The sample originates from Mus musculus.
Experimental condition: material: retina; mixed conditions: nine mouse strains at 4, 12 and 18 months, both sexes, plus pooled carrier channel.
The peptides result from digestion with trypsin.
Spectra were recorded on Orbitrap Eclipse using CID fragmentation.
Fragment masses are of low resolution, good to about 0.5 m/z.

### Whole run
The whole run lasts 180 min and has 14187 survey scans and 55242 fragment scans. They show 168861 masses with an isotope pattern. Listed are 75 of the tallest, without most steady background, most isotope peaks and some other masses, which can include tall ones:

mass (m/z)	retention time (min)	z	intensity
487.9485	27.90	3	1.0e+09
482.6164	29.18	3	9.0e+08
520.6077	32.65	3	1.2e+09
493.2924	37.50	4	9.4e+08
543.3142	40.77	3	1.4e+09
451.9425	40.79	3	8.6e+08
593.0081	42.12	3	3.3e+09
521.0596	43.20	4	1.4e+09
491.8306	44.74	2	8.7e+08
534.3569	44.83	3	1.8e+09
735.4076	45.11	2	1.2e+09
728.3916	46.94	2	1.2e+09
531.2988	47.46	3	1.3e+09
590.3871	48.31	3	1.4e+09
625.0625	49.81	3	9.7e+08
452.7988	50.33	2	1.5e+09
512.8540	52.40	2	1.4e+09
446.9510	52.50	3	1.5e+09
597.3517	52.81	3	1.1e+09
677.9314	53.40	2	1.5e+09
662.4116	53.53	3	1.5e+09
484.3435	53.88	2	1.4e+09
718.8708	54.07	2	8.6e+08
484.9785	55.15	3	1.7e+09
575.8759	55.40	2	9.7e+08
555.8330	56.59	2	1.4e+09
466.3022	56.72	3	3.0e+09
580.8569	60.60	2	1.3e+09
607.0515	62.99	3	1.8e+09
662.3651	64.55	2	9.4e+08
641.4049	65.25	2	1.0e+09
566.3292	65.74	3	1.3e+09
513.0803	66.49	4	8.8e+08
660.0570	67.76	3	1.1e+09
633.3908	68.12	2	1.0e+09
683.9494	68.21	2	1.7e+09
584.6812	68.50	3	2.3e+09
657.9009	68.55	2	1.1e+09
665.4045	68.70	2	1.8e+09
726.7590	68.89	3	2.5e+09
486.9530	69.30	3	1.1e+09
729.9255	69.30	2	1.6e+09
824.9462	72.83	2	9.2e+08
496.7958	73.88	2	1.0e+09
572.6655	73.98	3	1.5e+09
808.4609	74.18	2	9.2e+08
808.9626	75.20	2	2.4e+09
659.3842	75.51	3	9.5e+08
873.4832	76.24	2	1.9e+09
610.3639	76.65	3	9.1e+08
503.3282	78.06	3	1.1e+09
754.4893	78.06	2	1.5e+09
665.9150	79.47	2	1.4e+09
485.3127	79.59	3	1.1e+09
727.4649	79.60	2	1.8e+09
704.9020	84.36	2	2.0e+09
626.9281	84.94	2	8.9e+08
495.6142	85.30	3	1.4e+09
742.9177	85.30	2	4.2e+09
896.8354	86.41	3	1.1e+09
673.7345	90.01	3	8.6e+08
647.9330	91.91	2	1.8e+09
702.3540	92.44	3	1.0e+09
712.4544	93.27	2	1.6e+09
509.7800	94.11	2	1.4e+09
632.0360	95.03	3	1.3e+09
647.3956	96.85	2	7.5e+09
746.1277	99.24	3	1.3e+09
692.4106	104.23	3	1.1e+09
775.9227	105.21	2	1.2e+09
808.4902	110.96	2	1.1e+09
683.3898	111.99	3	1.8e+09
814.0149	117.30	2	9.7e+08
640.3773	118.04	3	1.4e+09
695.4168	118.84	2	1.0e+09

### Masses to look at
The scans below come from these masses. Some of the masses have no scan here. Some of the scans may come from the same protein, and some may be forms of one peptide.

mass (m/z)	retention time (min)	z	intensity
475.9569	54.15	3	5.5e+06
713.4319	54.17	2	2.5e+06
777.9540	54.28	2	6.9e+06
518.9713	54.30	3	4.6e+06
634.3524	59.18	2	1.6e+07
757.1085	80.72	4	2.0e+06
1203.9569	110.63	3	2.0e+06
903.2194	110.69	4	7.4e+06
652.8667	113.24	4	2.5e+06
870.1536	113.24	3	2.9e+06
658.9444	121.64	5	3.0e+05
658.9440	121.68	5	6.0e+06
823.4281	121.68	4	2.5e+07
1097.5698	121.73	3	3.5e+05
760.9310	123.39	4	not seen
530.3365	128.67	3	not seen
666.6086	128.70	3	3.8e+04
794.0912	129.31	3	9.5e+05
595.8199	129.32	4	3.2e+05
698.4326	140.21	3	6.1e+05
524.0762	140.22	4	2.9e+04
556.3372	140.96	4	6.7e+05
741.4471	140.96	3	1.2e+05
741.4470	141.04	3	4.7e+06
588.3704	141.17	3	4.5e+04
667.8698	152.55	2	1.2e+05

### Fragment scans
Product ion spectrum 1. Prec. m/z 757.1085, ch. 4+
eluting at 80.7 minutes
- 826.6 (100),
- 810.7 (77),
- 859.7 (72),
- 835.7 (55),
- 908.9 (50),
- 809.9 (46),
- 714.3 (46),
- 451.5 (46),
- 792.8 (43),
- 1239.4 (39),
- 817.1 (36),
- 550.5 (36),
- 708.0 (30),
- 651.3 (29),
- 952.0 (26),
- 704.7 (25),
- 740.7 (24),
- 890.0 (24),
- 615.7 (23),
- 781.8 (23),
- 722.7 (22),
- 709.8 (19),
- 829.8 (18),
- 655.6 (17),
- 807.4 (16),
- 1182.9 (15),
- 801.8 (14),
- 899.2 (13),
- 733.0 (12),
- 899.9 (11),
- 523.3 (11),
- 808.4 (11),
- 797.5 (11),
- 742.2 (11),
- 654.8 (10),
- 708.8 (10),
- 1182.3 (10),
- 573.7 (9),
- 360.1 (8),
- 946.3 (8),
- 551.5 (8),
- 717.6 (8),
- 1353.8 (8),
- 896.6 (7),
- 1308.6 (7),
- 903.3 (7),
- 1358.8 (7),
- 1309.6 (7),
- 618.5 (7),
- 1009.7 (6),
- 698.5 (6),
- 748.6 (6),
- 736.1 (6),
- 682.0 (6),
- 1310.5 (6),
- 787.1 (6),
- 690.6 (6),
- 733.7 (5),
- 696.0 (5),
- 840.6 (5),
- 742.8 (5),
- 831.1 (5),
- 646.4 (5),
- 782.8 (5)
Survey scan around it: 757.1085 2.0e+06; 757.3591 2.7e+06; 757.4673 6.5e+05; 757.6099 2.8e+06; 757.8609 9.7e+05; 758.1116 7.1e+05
Sequence: [Acetyl]-MEGYQRPC[Carbamidomethyl]DEVGFNADEAHNIVK[TMTpro] 99%
Source protein: Dynein light chain Tctex-type 3 (Dynlt3, P56387)
Peaks accounted for: 451.5 [y1]; 550.5 [y2]; 615.7 [y8++]; 781.8 [y11++]; 809.9 [y12++]; 859.7 [y13++]; 573.7 [y13+++]; 740.7 [y17+++]; 792.8 [y18+++]; 908.9 [y21+++]; 360.1 [b3]; 523.3 [b4]; 651.3 [b5]; 807.4 [b6]; 1308.6 [b10]; 704.7 [b11++]; 733.0 [b12++]; 899.2 [b15++]; 1182.3 [b20++]; 896.6 [y5-H2O]; 797.5 [b13-H2O++]; 654.8 [b10++ or y15+++]; 551.5 [y2 M+1]; 1309.6 [b10 M+1]

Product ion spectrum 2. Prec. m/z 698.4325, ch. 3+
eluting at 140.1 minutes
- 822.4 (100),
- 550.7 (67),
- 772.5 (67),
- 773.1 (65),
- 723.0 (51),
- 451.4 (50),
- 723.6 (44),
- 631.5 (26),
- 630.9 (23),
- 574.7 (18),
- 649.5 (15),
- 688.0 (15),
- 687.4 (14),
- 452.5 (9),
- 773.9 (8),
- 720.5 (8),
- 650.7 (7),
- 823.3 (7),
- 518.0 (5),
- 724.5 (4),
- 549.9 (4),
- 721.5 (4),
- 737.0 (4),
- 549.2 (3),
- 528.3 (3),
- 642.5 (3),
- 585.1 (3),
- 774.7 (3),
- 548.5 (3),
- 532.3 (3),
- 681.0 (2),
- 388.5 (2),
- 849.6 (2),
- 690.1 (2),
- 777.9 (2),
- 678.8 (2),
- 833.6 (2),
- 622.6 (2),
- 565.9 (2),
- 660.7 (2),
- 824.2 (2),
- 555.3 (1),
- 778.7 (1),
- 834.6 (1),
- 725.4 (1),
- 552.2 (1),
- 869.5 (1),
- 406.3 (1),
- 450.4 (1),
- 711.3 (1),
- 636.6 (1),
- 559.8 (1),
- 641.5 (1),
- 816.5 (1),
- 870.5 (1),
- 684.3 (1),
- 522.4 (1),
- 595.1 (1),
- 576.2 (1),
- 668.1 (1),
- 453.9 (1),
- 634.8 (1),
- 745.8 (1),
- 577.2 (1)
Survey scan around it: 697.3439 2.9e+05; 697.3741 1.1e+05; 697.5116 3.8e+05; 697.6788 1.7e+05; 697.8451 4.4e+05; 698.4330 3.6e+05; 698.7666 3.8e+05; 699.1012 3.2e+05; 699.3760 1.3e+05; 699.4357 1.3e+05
Sequence: [TMTpro]-TSGNLEQLLLAVVK[TMTpro] 99%
Source protein: Annexin A5 (Anxa5, P48036)
Peaks accounted for: 451.4 [y1]; 649.5 [y3]; 720.5 [y4]; 833.6 [y5]; 518.0 [b7++]; 574.7 [b8++]; 630.9 [b9++]; 687.4 [b10++]; 723.0 [b11++]; 822.4 [b13++]; 772.5 [y11++ or b12++]; 452.5 [y1 M+1]; 650.7 [y3 M+1]; 721.5 [y4 M+1]; 834.6 [y5 M+1]

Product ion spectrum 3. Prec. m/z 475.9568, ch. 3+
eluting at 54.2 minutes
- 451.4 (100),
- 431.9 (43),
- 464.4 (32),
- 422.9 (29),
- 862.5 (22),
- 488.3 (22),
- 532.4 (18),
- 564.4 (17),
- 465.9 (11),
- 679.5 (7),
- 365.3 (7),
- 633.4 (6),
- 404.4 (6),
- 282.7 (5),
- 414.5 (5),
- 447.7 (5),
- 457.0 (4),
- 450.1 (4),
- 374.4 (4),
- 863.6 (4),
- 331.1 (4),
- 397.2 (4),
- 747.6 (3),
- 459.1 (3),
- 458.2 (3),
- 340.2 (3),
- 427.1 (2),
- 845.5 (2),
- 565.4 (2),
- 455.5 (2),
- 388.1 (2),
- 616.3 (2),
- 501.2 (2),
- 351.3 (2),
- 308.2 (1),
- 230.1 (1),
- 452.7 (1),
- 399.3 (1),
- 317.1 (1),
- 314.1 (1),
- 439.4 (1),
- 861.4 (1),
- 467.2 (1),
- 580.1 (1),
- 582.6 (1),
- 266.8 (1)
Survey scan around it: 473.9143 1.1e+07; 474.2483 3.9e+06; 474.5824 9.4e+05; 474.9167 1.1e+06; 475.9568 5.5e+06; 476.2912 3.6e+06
Sequence: [TMTpro]-VQTNDLK[TMTpro] 99%
Source protein: Small ribosomal subunit protein eS1 (Rps3a, P97351)
Peaks accounted for: 451.4 [y1]; 564.4 [y2]; 679.5 [y3]; 340.2 [y3++]; 397.2 [y4++]; 404.4 [b1]; 532.4 [b2]; 633.4 [b3]; 747.6 [b4]; 374.4 [b4++]; 862.5 [b5]; 431.9 [b5++]; 488.3 [b6++]; 365.3 [b4-H2O++]; 422.9 [b5-H2O++]; 565.4 [y2 M+1]; 863.6 [b5 M+1]

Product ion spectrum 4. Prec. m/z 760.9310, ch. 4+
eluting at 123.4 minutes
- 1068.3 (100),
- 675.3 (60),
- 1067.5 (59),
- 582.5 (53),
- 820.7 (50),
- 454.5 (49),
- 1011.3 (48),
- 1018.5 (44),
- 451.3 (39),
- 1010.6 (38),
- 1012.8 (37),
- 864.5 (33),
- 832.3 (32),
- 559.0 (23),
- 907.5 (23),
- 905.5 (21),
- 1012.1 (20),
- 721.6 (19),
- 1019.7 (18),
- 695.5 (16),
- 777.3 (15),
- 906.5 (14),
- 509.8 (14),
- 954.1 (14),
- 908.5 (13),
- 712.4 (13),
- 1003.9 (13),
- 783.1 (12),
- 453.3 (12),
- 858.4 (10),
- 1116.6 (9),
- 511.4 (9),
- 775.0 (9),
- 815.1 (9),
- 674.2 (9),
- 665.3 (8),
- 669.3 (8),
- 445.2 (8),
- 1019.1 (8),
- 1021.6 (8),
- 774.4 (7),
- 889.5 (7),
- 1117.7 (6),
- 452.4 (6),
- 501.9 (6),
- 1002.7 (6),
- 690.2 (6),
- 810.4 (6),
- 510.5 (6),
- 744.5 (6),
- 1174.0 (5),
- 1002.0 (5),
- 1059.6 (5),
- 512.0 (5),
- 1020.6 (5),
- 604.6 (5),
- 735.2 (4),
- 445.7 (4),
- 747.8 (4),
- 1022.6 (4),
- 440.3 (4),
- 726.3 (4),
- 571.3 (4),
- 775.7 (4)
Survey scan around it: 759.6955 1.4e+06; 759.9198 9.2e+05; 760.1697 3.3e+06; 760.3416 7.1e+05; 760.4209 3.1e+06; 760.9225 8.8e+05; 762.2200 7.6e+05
Sequence: [TMTpro]-WIEDGIPK[TMTpro]DPFLNPDLMK[TMTpro] 99%
Source protein: Guanine nucleotide-binding protein G(I)/G(S)/G(O) subunit gamma-13 (Gng13, Q9JMF3)
Peaks accounted for: 451.3 [y1]; 582.5 [y2]; 695.5 [y3]; 810.4 [y4]; 907.5 [y5]; 454.5 [y5++]; 1021.6 [y6]; 511.4 [y6++]; 675.3 [y12+++]; 905.5 [b5]; 453.3 [b5++]; 1018.5 [b6]; 509.8 [b6++]; 832.3 [b9++]; 954.1 [b11++]; 1010.6 [b12++]; 1067.5 [b13++]; 889.5 [y5-H2O]; 452.4 [y1 M+1]; 906.5 [b5 M+1]; 908.5 [y5 M+1]; 1022.6 [y6 M+1]

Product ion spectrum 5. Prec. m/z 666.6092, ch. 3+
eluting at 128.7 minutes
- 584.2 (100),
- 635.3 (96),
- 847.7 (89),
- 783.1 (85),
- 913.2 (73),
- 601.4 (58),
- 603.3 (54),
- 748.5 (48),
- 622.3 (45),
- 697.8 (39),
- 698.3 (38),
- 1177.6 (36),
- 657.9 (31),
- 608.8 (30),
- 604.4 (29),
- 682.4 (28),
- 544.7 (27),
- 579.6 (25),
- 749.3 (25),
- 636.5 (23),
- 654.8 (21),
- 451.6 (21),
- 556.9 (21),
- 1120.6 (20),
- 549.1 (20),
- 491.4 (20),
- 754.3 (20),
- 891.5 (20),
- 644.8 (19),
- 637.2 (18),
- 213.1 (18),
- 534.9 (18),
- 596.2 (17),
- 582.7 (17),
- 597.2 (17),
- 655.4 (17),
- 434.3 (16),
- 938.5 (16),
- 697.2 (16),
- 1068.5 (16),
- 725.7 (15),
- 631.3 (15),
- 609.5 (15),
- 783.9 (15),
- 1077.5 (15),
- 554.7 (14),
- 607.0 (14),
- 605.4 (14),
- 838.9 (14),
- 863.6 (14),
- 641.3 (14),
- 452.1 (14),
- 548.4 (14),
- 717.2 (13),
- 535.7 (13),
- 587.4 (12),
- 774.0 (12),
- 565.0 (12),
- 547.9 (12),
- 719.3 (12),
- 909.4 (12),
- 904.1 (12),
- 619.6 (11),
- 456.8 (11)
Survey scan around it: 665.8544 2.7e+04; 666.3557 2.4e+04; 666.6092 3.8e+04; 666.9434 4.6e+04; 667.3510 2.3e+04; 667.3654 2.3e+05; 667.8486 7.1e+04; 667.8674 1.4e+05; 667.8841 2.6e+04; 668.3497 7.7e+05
Sequence: [Acetyl]-MMEGLDDGPDFLSEEDR 99%
Source protein: Sorting nexin-6 (Snx6, Q6P8X1)
Peaks accounted for: 548.4 [y4]; 635.3 [y5]; 748.5 [y6]; 554.7 [y9++]; 582.7 [y10++]; 697.8 [y12++]; 754.3 [y13++]; 783.1 [y14++]; 847.7 [y15++]; 913.2 [y16++]; 434.3 [b3]; 491.4 [b4]; 719.3 [b6]; 891.5 [b8]; 682.4 [b12++]; 749.3 [y6 M+1]

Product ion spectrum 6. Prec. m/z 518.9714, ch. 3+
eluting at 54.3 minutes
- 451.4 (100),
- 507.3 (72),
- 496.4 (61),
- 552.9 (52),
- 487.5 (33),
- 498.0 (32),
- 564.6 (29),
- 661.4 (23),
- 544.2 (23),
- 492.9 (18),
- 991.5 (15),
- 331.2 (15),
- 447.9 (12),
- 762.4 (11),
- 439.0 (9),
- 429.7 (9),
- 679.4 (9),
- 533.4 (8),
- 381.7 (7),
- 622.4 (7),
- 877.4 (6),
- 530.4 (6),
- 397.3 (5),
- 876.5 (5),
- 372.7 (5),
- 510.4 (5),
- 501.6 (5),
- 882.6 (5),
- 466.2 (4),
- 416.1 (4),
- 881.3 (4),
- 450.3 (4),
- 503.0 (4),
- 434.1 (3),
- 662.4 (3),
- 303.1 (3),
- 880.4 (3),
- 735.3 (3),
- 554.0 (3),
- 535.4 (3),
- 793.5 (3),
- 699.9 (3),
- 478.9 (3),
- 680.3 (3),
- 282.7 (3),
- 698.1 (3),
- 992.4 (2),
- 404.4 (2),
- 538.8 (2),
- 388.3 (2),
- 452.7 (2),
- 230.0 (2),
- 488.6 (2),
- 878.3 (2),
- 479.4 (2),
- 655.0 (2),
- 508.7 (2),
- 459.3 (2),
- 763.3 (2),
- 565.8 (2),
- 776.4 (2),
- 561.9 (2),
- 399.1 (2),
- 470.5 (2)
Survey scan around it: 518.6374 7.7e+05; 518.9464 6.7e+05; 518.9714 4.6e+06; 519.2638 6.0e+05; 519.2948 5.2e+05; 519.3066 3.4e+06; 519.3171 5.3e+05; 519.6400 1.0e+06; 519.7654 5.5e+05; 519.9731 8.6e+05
Relative to scan 3, the neutral mass is about 129.04 Da heavier. Shared peaks include that scan's y1, y2, y3 and y4++. Moved by the same mass: scan 3's b1 to 533.4 (b2 here), b2 to 661.4 (b3 here), b3 to 762.4 (b4 here), b4 to 876.5 (b5 here), b5 to 991.5 (b6 here).
Sequence: [TMTpro]-EVQTNDLK[TMTpro] 99%
Source protein: Small ribosomal subunit protein eS1 (Rps3a, P97351)
Peaks accounted for: 451.4 [y1]; 564.6 [y2]; 679.4 [y3]; 793.5 [y4]; 397.3 [y4++]; 447.9 [y5++]; 533.4 [b2]; 661.4 [b3]; 762.4 [b4]; 381.7 [b4++]; 876.5 [b5]; 991.5 [b6]; 496.4 [b6++]; 552.9 [b7++]; 429.7 [b5-H2O++]; 487.5 [b6-H2O++]; 331.2 [b3++ or y3-H2O++]; 439.0 [b5++ or y5-H2O++]; 680.3 [y3 M+1]; 763.3 [b4 M+1]; 992.4 [b6 M+1]

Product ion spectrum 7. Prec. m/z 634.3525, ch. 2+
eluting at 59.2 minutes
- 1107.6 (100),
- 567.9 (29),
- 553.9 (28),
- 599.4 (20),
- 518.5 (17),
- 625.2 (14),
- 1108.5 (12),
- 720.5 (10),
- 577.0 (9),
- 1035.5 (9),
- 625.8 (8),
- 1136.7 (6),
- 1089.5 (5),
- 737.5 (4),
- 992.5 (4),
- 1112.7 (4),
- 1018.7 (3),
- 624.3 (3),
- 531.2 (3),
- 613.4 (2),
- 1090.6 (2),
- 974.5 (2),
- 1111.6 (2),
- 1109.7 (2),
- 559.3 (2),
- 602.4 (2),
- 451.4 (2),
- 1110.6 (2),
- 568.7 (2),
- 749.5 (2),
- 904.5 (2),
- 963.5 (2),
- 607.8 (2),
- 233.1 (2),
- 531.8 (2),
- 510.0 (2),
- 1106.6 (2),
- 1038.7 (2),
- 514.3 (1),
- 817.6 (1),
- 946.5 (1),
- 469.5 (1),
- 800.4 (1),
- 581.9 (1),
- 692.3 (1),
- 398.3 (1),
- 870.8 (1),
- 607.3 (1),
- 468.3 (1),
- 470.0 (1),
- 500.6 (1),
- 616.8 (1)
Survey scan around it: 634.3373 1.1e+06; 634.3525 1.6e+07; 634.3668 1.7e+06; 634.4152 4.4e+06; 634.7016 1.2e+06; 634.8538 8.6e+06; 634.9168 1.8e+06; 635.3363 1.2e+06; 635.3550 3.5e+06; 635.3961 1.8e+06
Sequence: [TMTpro]-YRLPSNVD 95%
Source protein: Alpha-crystallin A chain (Cryaa, P24622)
Peaks accounted for: 531.2 [y5]; 624.3 [b2]; 737.5 [b3]; 1035.5 [b6]; 518.5 [b6++]; 567.9 [b7++]; 720.5 [b3-NH3]; 1018.7 [b6-NH3]; 625.2 [precursor-H2O++]

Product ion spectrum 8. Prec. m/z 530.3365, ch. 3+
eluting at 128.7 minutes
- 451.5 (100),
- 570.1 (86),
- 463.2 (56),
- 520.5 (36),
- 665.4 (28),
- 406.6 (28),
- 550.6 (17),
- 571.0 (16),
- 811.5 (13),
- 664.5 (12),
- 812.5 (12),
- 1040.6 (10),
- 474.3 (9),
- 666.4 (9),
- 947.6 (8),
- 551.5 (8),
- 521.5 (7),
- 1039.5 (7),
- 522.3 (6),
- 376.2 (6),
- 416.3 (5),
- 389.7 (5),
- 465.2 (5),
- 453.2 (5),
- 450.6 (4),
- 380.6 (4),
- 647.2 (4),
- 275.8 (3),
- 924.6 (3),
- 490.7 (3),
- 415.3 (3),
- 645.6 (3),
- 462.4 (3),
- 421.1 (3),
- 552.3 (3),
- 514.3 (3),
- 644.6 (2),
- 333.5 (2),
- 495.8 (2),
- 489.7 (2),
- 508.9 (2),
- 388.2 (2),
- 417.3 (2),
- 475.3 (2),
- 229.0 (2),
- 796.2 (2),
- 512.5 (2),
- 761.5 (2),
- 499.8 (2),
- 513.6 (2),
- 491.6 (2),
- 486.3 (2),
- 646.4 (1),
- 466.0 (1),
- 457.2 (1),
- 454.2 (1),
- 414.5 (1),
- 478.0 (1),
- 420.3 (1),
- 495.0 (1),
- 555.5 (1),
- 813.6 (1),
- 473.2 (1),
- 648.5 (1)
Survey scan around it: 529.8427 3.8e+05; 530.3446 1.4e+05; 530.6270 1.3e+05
Sequence: [TMTpro]-FVIFLDVK[TMTpro] 99%
Source protein: Alpha-crystallin A chain (Cryaa, P24622)
Peaks accounted for: 451.5 [y1]; 550.6 [y2]; 275.8 [y2++]; 665.4 [y3]; 389.7 [y4++]; 664.5 [b3]; 811.5 [b4]; 406.6 [b4++]; 924.6 [b5]; 1039.5 [b6]; 570.1 [b7++]; 463.2 [y5++ or b5++]; 666.4 [y3 M+1]

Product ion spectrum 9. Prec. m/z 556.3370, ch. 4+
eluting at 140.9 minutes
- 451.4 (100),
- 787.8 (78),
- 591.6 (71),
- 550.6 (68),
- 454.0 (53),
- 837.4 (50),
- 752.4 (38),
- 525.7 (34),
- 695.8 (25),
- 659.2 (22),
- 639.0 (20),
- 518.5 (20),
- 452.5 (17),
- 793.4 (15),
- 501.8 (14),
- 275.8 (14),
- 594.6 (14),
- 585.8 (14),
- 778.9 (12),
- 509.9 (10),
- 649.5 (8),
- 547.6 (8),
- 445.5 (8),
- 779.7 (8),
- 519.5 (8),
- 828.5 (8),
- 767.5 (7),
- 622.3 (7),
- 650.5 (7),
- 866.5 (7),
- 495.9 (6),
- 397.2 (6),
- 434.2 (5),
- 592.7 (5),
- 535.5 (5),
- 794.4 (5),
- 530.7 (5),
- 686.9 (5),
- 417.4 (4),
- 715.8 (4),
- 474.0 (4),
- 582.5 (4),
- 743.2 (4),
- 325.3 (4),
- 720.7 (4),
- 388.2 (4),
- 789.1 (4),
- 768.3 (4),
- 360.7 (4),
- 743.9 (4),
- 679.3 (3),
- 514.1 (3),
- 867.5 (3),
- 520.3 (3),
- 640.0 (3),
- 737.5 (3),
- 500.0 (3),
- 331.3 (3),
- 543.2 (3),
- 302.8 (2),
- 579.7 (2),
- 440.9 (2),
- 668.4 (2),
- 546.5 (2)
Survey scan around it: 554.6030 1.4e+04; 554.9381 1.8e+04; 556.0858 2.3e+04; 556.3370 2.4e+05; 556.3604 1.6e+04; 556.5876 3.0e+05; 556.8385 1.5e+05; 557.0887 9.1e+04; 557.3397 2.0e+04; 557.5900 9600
Relative to scan 2, this peptide measures about 129.04 Da heavier. Recurring here: that scan's y1, y3 and y4. Shifted by that mass, divided by the ion's charge: scan 2's b8++ to 639.0 (b9++ here), b9++ to 695.8 (b10++ here), b10++ to 752.4 (b11++ here), b11++ to 787.8 (b12++ here).
Sequence: [TMTpro]-ETSGNLEQLLLAVVK[TMTpro] 99%
Source protein: Annexin A5 (Anxa5, P48036)
Peaks accounted for: 451.4 [y1]; 550.6 [y2]; 275.8 [y2++]; 649.5 [y3]; 720.7 [y4]; 594.6 [y8++]; 659.2 [y9++]; 535.5 [b2]; 622.3 [b3]; 679.3 [b4]; 793.4 [b5]; 454.0 [b6++]; 518.5 [b7++]; 639.0 [b9++]; 695.8 [b10++]; 752.4 [b11++]; 787.8 [b12++]; 837.4 [b13++]; 778.9 [b12-H2O++ or b12-NH3++]; 452.5 [y1 M+1]; 794.4 [b5 M+1]

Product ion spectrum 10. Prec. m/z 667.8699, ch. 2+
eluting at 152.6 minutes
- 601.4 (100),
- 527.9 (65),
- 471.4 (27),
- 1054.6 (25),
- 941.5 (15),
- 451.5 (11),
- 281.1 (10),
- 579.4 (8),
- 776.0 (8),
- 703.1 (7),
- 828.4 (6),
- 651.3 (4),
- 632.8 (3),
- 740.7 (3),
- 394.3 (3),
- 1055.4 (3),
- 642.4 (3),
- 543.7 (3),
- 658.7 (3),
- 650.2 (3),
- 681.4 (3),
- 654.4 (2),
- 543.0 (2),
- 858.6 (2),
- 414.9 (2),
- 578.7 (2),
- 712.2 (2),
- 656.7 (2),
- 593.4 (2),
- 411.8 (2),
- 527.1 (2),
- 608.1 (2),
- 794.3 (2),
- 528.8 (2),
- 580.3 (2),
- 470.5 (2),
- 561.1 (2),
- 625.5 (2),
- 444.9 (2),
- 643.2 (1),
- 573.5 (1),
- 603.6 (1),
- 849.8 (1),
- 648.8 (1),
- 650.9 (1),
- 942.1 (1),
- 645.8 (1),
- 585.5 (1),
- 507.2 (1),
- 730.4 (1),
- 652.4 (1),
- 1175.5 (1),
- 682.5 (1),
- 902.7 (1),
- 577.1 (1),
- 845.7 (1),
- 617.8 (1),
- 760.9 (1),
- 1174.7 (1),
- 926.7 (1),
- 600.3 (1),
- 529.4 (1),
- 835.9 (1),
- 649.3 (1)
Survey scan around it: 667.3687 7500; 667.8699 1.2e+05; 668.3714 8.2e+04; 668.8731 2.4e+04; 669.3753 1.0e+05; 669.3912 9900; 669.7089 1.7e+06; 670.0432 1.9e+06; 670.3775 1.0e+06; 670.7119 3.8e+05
Sequence: [TMTpro]-NVYFLLFD 65%; or something else 35%
Source protein: Core histone macro-H2A.2 (Macroh2a2, Q8CCK0), if the peptide is right
Peaks accounted for: 281.1 [y2]; 394.3 [y3]; 654.4 [y5]; 681.4 [b3]; 828.4 [b4]; 941.5 [b5]; 1054.6 [b6]; 658.7 [precursor-H2O++]; 682.5 [b3 M+1]; 1055.4 [b6 M+1]

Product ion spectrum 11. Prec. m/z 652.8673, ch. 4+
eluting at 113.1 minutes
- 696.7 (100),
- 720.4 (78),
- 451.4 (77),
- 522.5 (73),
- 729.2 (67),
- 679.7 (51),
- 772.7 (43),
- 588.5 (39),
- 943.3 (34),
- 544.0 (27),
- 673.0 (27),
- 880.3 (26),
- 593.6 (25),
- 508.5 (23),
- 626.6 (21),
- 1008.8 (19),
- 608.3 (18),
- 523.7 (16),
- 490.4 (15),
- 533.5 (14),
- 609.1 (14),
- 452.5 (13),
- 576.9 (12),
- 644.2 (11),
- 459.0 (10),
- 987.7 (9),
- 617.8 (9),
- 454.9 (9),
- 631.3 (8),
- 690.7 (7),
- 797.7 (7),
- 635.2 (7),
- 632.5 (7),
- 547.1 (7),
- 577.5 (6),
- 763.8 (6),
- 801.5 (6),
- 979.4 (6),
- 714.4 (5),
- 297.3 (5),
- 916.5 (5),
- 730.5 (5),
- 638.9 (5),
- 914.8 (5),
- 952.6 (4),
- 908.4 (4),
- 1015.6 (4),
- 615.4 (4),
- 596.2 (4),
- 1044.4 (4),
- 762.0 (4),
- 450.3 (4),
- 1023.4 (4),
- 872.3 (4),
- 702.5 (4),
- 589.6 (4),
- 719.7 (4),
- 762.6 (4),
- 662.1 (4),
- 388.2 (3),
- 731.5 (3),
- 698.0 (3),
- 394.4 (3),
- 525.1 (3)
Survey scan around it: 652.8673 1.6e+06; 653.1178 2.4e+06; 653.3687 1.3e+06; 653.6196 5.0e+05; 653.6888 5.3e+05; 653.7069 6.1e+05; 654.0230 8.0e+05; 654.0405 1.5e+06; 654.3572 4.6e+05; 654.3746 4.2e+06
Sequence: [TMTpro]-SQGPLEVAEAAVSQSSGLAAK[TMTpro] 99%
Source protein: Core histone macro-H2A.2 (Macroh2a2, Q8CCK0)
Peaks accounted for: 451.4 [y1]; 522.5 [y2]; 593.6 [y3]; 533.5 [y8++]; 576.9 [y9++]; 626.6 [y10++]; 662.1 [y11++]; 762.0 [y13++]; 797.7 [y14++]; 577.5 [b3]; 916.5 [b6]; 459.0 [b6++]; 1015.6 [b7]; 508.5 [b7++]; 544.0 [b8++]; 644.2 [b10++]; 679.7 [b11++]; 729.2 [b12++]; 772.7 [b13++]; 880.3 [b15++]; 1008.8 [b18++]; 943.3 [b17-H2O++]; 452.5 [y1 M+1]

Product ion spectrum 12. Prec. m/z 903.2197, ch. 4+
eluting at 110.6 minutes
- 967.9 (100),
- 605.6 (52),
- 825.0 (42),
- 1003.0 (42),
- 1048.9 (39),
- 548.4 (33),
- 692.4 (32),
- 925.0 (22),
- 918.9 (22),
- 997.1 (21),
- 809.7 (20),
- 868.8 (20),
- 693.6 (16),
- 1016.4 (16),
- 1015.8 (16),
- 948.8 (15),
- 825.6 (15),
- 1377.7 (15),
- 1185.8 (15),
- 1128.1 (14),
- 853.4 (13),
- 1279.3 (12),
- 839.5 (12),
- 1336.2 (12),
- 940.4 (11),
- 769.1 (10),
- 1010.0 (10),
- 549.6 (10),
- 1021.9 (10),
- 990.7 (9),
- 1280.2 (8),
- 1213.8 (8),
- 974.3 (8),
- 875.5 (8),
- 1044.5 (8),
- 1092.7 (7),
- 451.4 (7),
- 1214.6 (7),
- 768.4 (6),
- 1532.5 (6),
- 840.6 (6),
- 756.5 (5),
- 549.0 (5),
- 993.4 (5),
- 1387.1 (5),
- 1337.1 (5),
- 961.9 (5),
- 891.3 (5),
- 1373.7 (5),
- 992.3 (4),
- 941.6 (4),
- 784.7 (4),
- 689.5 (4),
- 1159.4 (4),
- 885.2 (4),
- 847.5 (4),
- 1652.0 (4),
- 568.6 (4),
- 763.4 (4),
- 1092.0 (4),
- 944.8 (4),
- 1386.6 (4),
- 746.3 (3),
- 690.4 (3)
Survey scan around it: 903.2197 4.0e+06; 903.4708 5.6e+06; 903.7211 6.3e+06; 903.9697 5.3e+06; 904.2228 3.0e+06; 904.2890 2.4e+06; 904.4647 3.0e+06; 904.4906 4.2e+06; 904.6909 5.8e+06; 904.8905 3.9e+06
Sequence: [TMTpro]-YRLPSNVDQSALSC[Carbamidomethyl]SLSADGMLTFSGPK[TMTpro] 99%
Source protein: Alpha-crystallin A chain (Cryaa, P24622)
Peaks accounted for: 451.4 [y1]; 548.4 [y2]; 605.6 [y3]; 692.4 [y4]; 839.5 [y5]; 1377.7 [b9]; 689.5 [b9++]; 768.4 [b11++]; 825.0 [b12++]; 868.8 [b13++]; 948.8 [b14++]; 992.3 [b15++]; 1048.9 [b16++]; 1092.0 [b17++]; 1213.8 [b20++]; 1279.3 [b21++ or y22-H2O++]; 1336.2 [b22++ or y23-H2O++]; 693.6 [y4 M+1]; 840.6 [y5 M+1]

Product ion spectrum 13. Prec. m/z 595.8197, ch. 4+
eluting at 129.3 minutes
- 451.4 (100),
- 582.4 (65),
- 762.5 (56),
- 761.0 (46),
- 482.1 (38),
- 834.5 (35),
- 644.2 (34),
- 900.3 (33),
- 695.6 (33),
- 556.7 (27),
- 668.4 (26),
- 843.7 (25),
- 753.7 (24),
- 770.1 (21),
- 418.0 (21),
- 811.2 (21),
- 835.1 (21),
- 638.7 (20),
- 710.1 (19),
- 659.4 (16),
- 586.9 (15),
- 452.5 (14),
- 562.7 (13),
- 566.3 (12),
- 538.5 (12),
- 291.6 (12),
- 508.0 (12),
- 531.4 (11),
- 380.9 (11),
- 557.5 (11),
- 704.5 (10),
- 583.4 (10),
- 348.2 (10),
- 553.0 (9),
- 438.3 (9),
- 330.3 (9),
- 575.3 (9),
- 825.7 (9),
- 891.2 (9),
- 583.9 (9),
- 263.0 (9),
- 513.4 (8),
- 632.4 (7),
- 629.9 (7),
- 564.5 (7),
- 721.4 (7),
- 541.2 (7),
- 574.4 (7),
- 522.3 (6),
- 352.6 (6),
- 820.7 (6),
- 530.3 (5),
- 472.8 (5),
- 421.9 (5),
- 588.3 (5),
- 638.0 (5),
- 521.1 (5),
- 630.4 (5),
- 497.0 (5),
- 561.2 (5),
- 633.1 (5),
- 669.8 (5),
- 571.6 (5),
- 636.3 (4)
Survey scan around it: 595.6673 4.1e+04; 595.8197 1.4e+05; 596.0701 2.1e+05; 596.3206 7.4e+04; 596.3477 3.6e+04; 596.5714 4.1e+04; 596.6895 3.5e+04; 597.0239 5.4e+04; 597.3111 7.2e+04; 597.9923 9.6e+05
Sequence: [TMTpro]-IIGATDSC[Carbamidomethyl]GDLMFLMK[TMTpro] 99%
Source protein: Chromobox protein homolog 5 (Cbx5, Q61686)
Peaks accounted for: 451.4 [y1]; 582.4 [y2]; 695.6 [y3]; 421.9 [y4++]; 629.9 [y8++]; 710.1 [y9++]; 753.7 [y10++]; 811.2 [y11++]; 531.4 [b2]; 588.3 [b3]; 659.4 [b4]; 704.5 [b11++]; 770.1 [b12++]; 843.7 [b13++]; 900.3 [b14++]; 513.4 [b2-H2O]; 553.0 [b8-H2O++]; 761.0 [b12-H2O++]; 834.5 [b13-H2O++]; 891.2 [b14-H2O++]; 452.5 [y1 M+1]; 583.4 [y2 M+1]

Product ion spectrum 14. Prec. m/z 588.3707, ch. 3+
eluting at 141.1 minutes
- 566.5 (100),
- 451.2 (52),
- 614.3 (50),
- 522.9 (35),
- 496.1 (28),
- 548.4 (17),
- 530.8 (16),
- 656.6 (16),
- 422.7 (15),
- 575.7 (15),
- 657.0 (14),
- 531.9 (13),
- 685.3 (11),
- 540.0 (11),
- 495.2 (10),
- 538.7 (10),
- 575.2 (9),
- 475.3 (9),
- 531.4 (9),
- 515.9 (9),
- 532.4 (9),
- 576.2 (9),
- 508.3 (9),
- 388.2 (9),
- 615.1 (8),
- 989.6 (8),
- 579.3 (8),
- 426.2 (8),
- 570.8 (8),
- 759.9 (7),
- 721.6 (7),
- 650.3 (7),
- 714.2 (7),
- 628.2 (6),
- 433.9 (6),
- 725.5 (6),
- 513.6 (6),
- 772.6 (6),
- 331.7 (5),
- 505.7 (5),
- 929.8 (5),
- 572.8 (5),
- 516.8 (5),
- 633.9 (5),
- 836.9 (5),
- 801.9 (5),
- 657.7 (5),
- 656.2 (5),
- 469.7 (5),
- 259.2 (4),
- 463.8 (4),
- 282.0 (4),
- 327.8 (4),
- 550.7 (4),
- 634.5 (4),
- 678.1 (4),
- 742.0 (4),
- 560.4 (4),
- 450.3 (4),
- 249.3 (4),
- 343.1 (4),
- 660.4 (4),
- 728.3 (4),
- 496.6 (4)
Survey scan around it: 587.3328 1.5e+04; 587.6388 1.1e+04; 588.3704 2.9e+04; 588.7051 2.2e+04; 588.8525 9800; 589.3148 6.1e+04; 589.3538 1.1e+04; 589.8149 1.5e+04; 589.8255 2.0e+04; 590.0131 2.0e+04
Sequence: [TMTpro]-VLTLLFSAYK[TMTpro] 98%
Source protein: NAD(+) hydrolase SARM1 (Sarm1, Q6PDS3)
Peaks accounted for: 451.2 [y1]; 614.3 [y2]; 685.3 [y3]; 772.6 [y4]; 422.7 [b5++]; 496.1 [b6++]; 540.0 [b7++]; 575.7 [b8++]; 657.0 [b9++]; 530.8 [b7-H2O++]; 566.5 [b8-H2O++]

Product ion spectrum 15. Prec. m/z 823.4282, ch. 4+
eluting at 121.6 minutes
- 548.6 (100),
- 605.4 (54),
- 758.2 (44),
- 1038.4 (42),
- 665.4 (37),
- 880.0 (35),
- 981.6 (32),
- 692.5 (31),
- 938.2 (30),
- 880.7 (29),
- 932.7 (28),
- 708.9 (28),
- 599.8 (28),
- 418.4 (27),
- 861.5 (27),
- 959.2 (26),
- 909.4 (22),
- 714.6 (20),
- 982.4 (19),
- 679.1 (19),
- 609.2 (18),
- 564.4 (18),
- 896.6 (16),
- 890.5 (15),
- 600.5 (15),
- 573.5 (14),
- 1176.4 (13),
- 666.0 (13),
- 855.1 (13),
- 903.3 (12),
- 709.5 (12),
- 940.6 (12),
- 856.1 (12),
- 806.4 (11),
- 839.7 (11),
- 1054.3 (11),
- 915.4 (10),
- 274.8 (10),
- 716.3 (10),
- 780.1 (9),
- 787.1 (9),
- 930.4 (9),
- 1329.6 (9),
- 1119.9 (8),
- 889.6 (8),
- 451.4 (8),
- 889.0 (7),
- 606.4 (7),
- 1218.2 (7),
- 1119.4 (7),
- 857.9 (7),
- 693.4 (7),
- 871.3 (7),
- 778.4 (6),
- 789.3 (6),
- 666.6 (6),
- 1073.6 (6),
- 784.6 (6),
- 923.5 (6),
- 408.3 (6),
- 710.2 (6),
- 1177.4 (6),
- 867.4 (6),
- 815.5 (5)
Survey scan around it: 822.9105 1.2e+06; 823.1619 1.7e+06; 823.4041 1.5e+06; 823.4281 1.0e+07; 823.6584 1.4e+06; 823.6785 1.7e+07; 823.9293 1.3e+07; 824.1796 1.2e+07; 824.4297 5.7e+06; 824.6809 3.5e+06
Compared with scan 12, the neutral mass is about 319.17 Da lighter. The peaks in common include scan 12's y1, y2, y3, y4 and y5. Moved by the same mass, divided by the ion's charge: that scan's b12++ to 665.4 (b10++ here), b16++ to 889.0 (b14++ here), b17++ to 932.7 (b15++ here), b20++ to 1054.3 (b18++ here).
Sequence: [TMTpro]-LPSNVDQSALSC[Carbamidomethyl]SLSADGMLTFSGPK[TMTpro] 99%
Source protein: Alpha-crystallin A chain (Cryaa, P24622)
Peaks accounted for: 451.4 [y1]; 548.6 [y2]; 274.8 [y2++]; 605.4 [y3]; 692.5 [y4]; 839.7 [y5]; 940.6 [y6]; 679.1 [y10++]; 714.6 [y11++]; 758.2 [y12++]; 857.9 [y14++]; 938.2 [y15++]; 981.6 [y16++]; 1038.4 [y17++]; 1073.6 [y18++]; 418.4 [b1]; 815.5 [b5]; 930.4 [b6]; 1329.6 [b10]; 665.4 [b10++]; 889.0 [b14++]; 932.7 [b15++]; 1054.3 [b18++]; 1119.9 [b19++]; 1176.4 [b20++]; 880.0 [b14-H2O++]; 959.2 [b16-H2O++]; 606.4 [y3 M+1]; 693.4 [y4 M+1]

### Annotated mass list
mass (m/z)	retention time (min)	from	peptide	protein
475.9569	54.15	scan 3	[TMTpro]-VQTNDLK[TMTpro]	Rps3a
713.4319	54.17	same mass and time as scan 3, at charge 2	[TMTpro]-VQTNDLK[TMTpro]	Rps3a
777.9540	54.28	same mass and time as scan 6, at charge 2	[TMTpro]-EVQTNDLK[TMTpro]	Rps3a
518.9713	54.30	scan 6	[TMTpro]-EVQTNDLK[TMTpro]	Rps3a
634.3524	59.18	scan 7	[TMTpro]-YRLPSNVD	Cryaa
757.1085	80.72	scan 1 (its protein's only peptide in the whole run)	[Acetyl]-MEGYQRPC[Carbamidomethyl]DEVGFNADEAHNIVK[TMTpro]	Dynlt3 (rests on one peptide)
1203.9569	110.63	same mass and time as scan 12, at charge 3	[TMTpro]-YRLPSNVDQSALSC[Carbamidomethyl]SLSADGMLTFSGPK[TMTpro]	Cryaa
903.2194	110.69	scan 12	[TMTpro]-YRLPSNVDQSALSC[Carbamidomethyl]SLSADGMLTFSGPK[TMTpro]	Cryaa
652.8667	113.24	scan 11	[TMTpro]-SQGPLEVAEAAVSQSSGLAAK[TMTpro]	Macroh2a2
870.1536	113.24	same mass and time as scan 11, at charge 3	[TMTpro]-SQGPLEVAEAAVSQSSGLAAK[TMTpro]	Macroh2a2
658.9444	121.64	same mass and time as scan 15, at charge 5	[TMTpro]-LPSNVDQSALSC[Carbamidomethyl]SLSADGMLTFSGPK[TMTpro]	Cryaa
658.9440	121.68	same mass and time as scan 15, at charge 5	[TMTpro]-LPSNVDQSALSC[Carbamidomethyl]SLSADGMLTFSGPK[TMTpro]	Cryaa
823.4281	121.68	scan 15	[TMTpro]-LPSNVDQSALSC[Carbamidomethyl]SLSADGMLTFSGPK[TMTpro]	Cryaa
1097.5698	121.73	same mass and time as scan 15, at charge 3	[TMTpro]-LPSNVDQSALSC[Carbamidomethyl]SLSADGMLTFSGPK[TMTpro]	Cryaa
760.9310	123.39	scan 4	[TMTpro]-WIEDGIPK[TMTpro]DPFLNPDLMK[TMTpro]	Gng13
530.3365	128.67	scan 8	[TMTpro]-FVIFLDVK[TMTpro]	Cryaa
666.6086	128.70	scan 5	[Acetyl]-MMEGLDDGPDFLSEEDR	Snx6
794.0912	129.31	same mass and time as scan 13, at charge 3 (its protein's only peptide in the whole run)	[TMTpro]-IIGATDSC[Carbamidomethyl]GDLMFLMK[TMTpro]	Cbx5 (rests on one peptide)
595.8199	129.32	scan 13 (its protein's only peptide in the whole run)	[TMTpro]-IIGATDSC[Carbamidomethyl]GDLMFLMK[TMTpro]	Cbx5 (rests on one peptide)
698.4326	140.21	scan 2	[TMTpro]-TSGNLEQLLLAVVK[TMTpro]	Anxa5
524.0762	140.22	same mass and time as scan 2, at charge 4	[TMTpro]-TSGNLEQLLLAVVK[TMTpro]	Anxa5
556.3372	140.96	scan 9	[TMTpro]-ETSGNLEQLLLAVVK[TMTpro]	Anxa5
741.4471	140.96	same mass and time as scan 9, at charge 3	[TMTpro]-ETSGNLEQLLLAVVK[TMTpro]	Anxa5
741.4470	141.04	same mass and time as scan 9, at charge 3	[TMTpro]-ETSGNLEQLLLAVVK[TMTpro]	Anxa5
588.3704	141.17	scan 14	[TMTpro]-VLTLLFSAYK[TMTpro]	Sarm1
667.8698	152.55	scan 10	[TMTpro]-NVYFLLFD (uncertain)	Macroh2a2, if the peptide is right

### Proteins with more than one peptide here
- Scans 2 and 9: 2 peptides of Annexin A5 (Anxa5, P48036). These scans cover residues 226-240 of its 319 residues.
- Scans 3 and 6: 2 peptides of Small ribosomal subunit protein eS1 (Rps3a, P97351). These scans cover residues 175-182 of its 264 residues.
- Scans 7, 8, 12 and 15: 4 peptides of Alpha-crystallin A chain (Cryaa, P24622). These scans cover residues 94-101 and 141-168 of its 196 residues.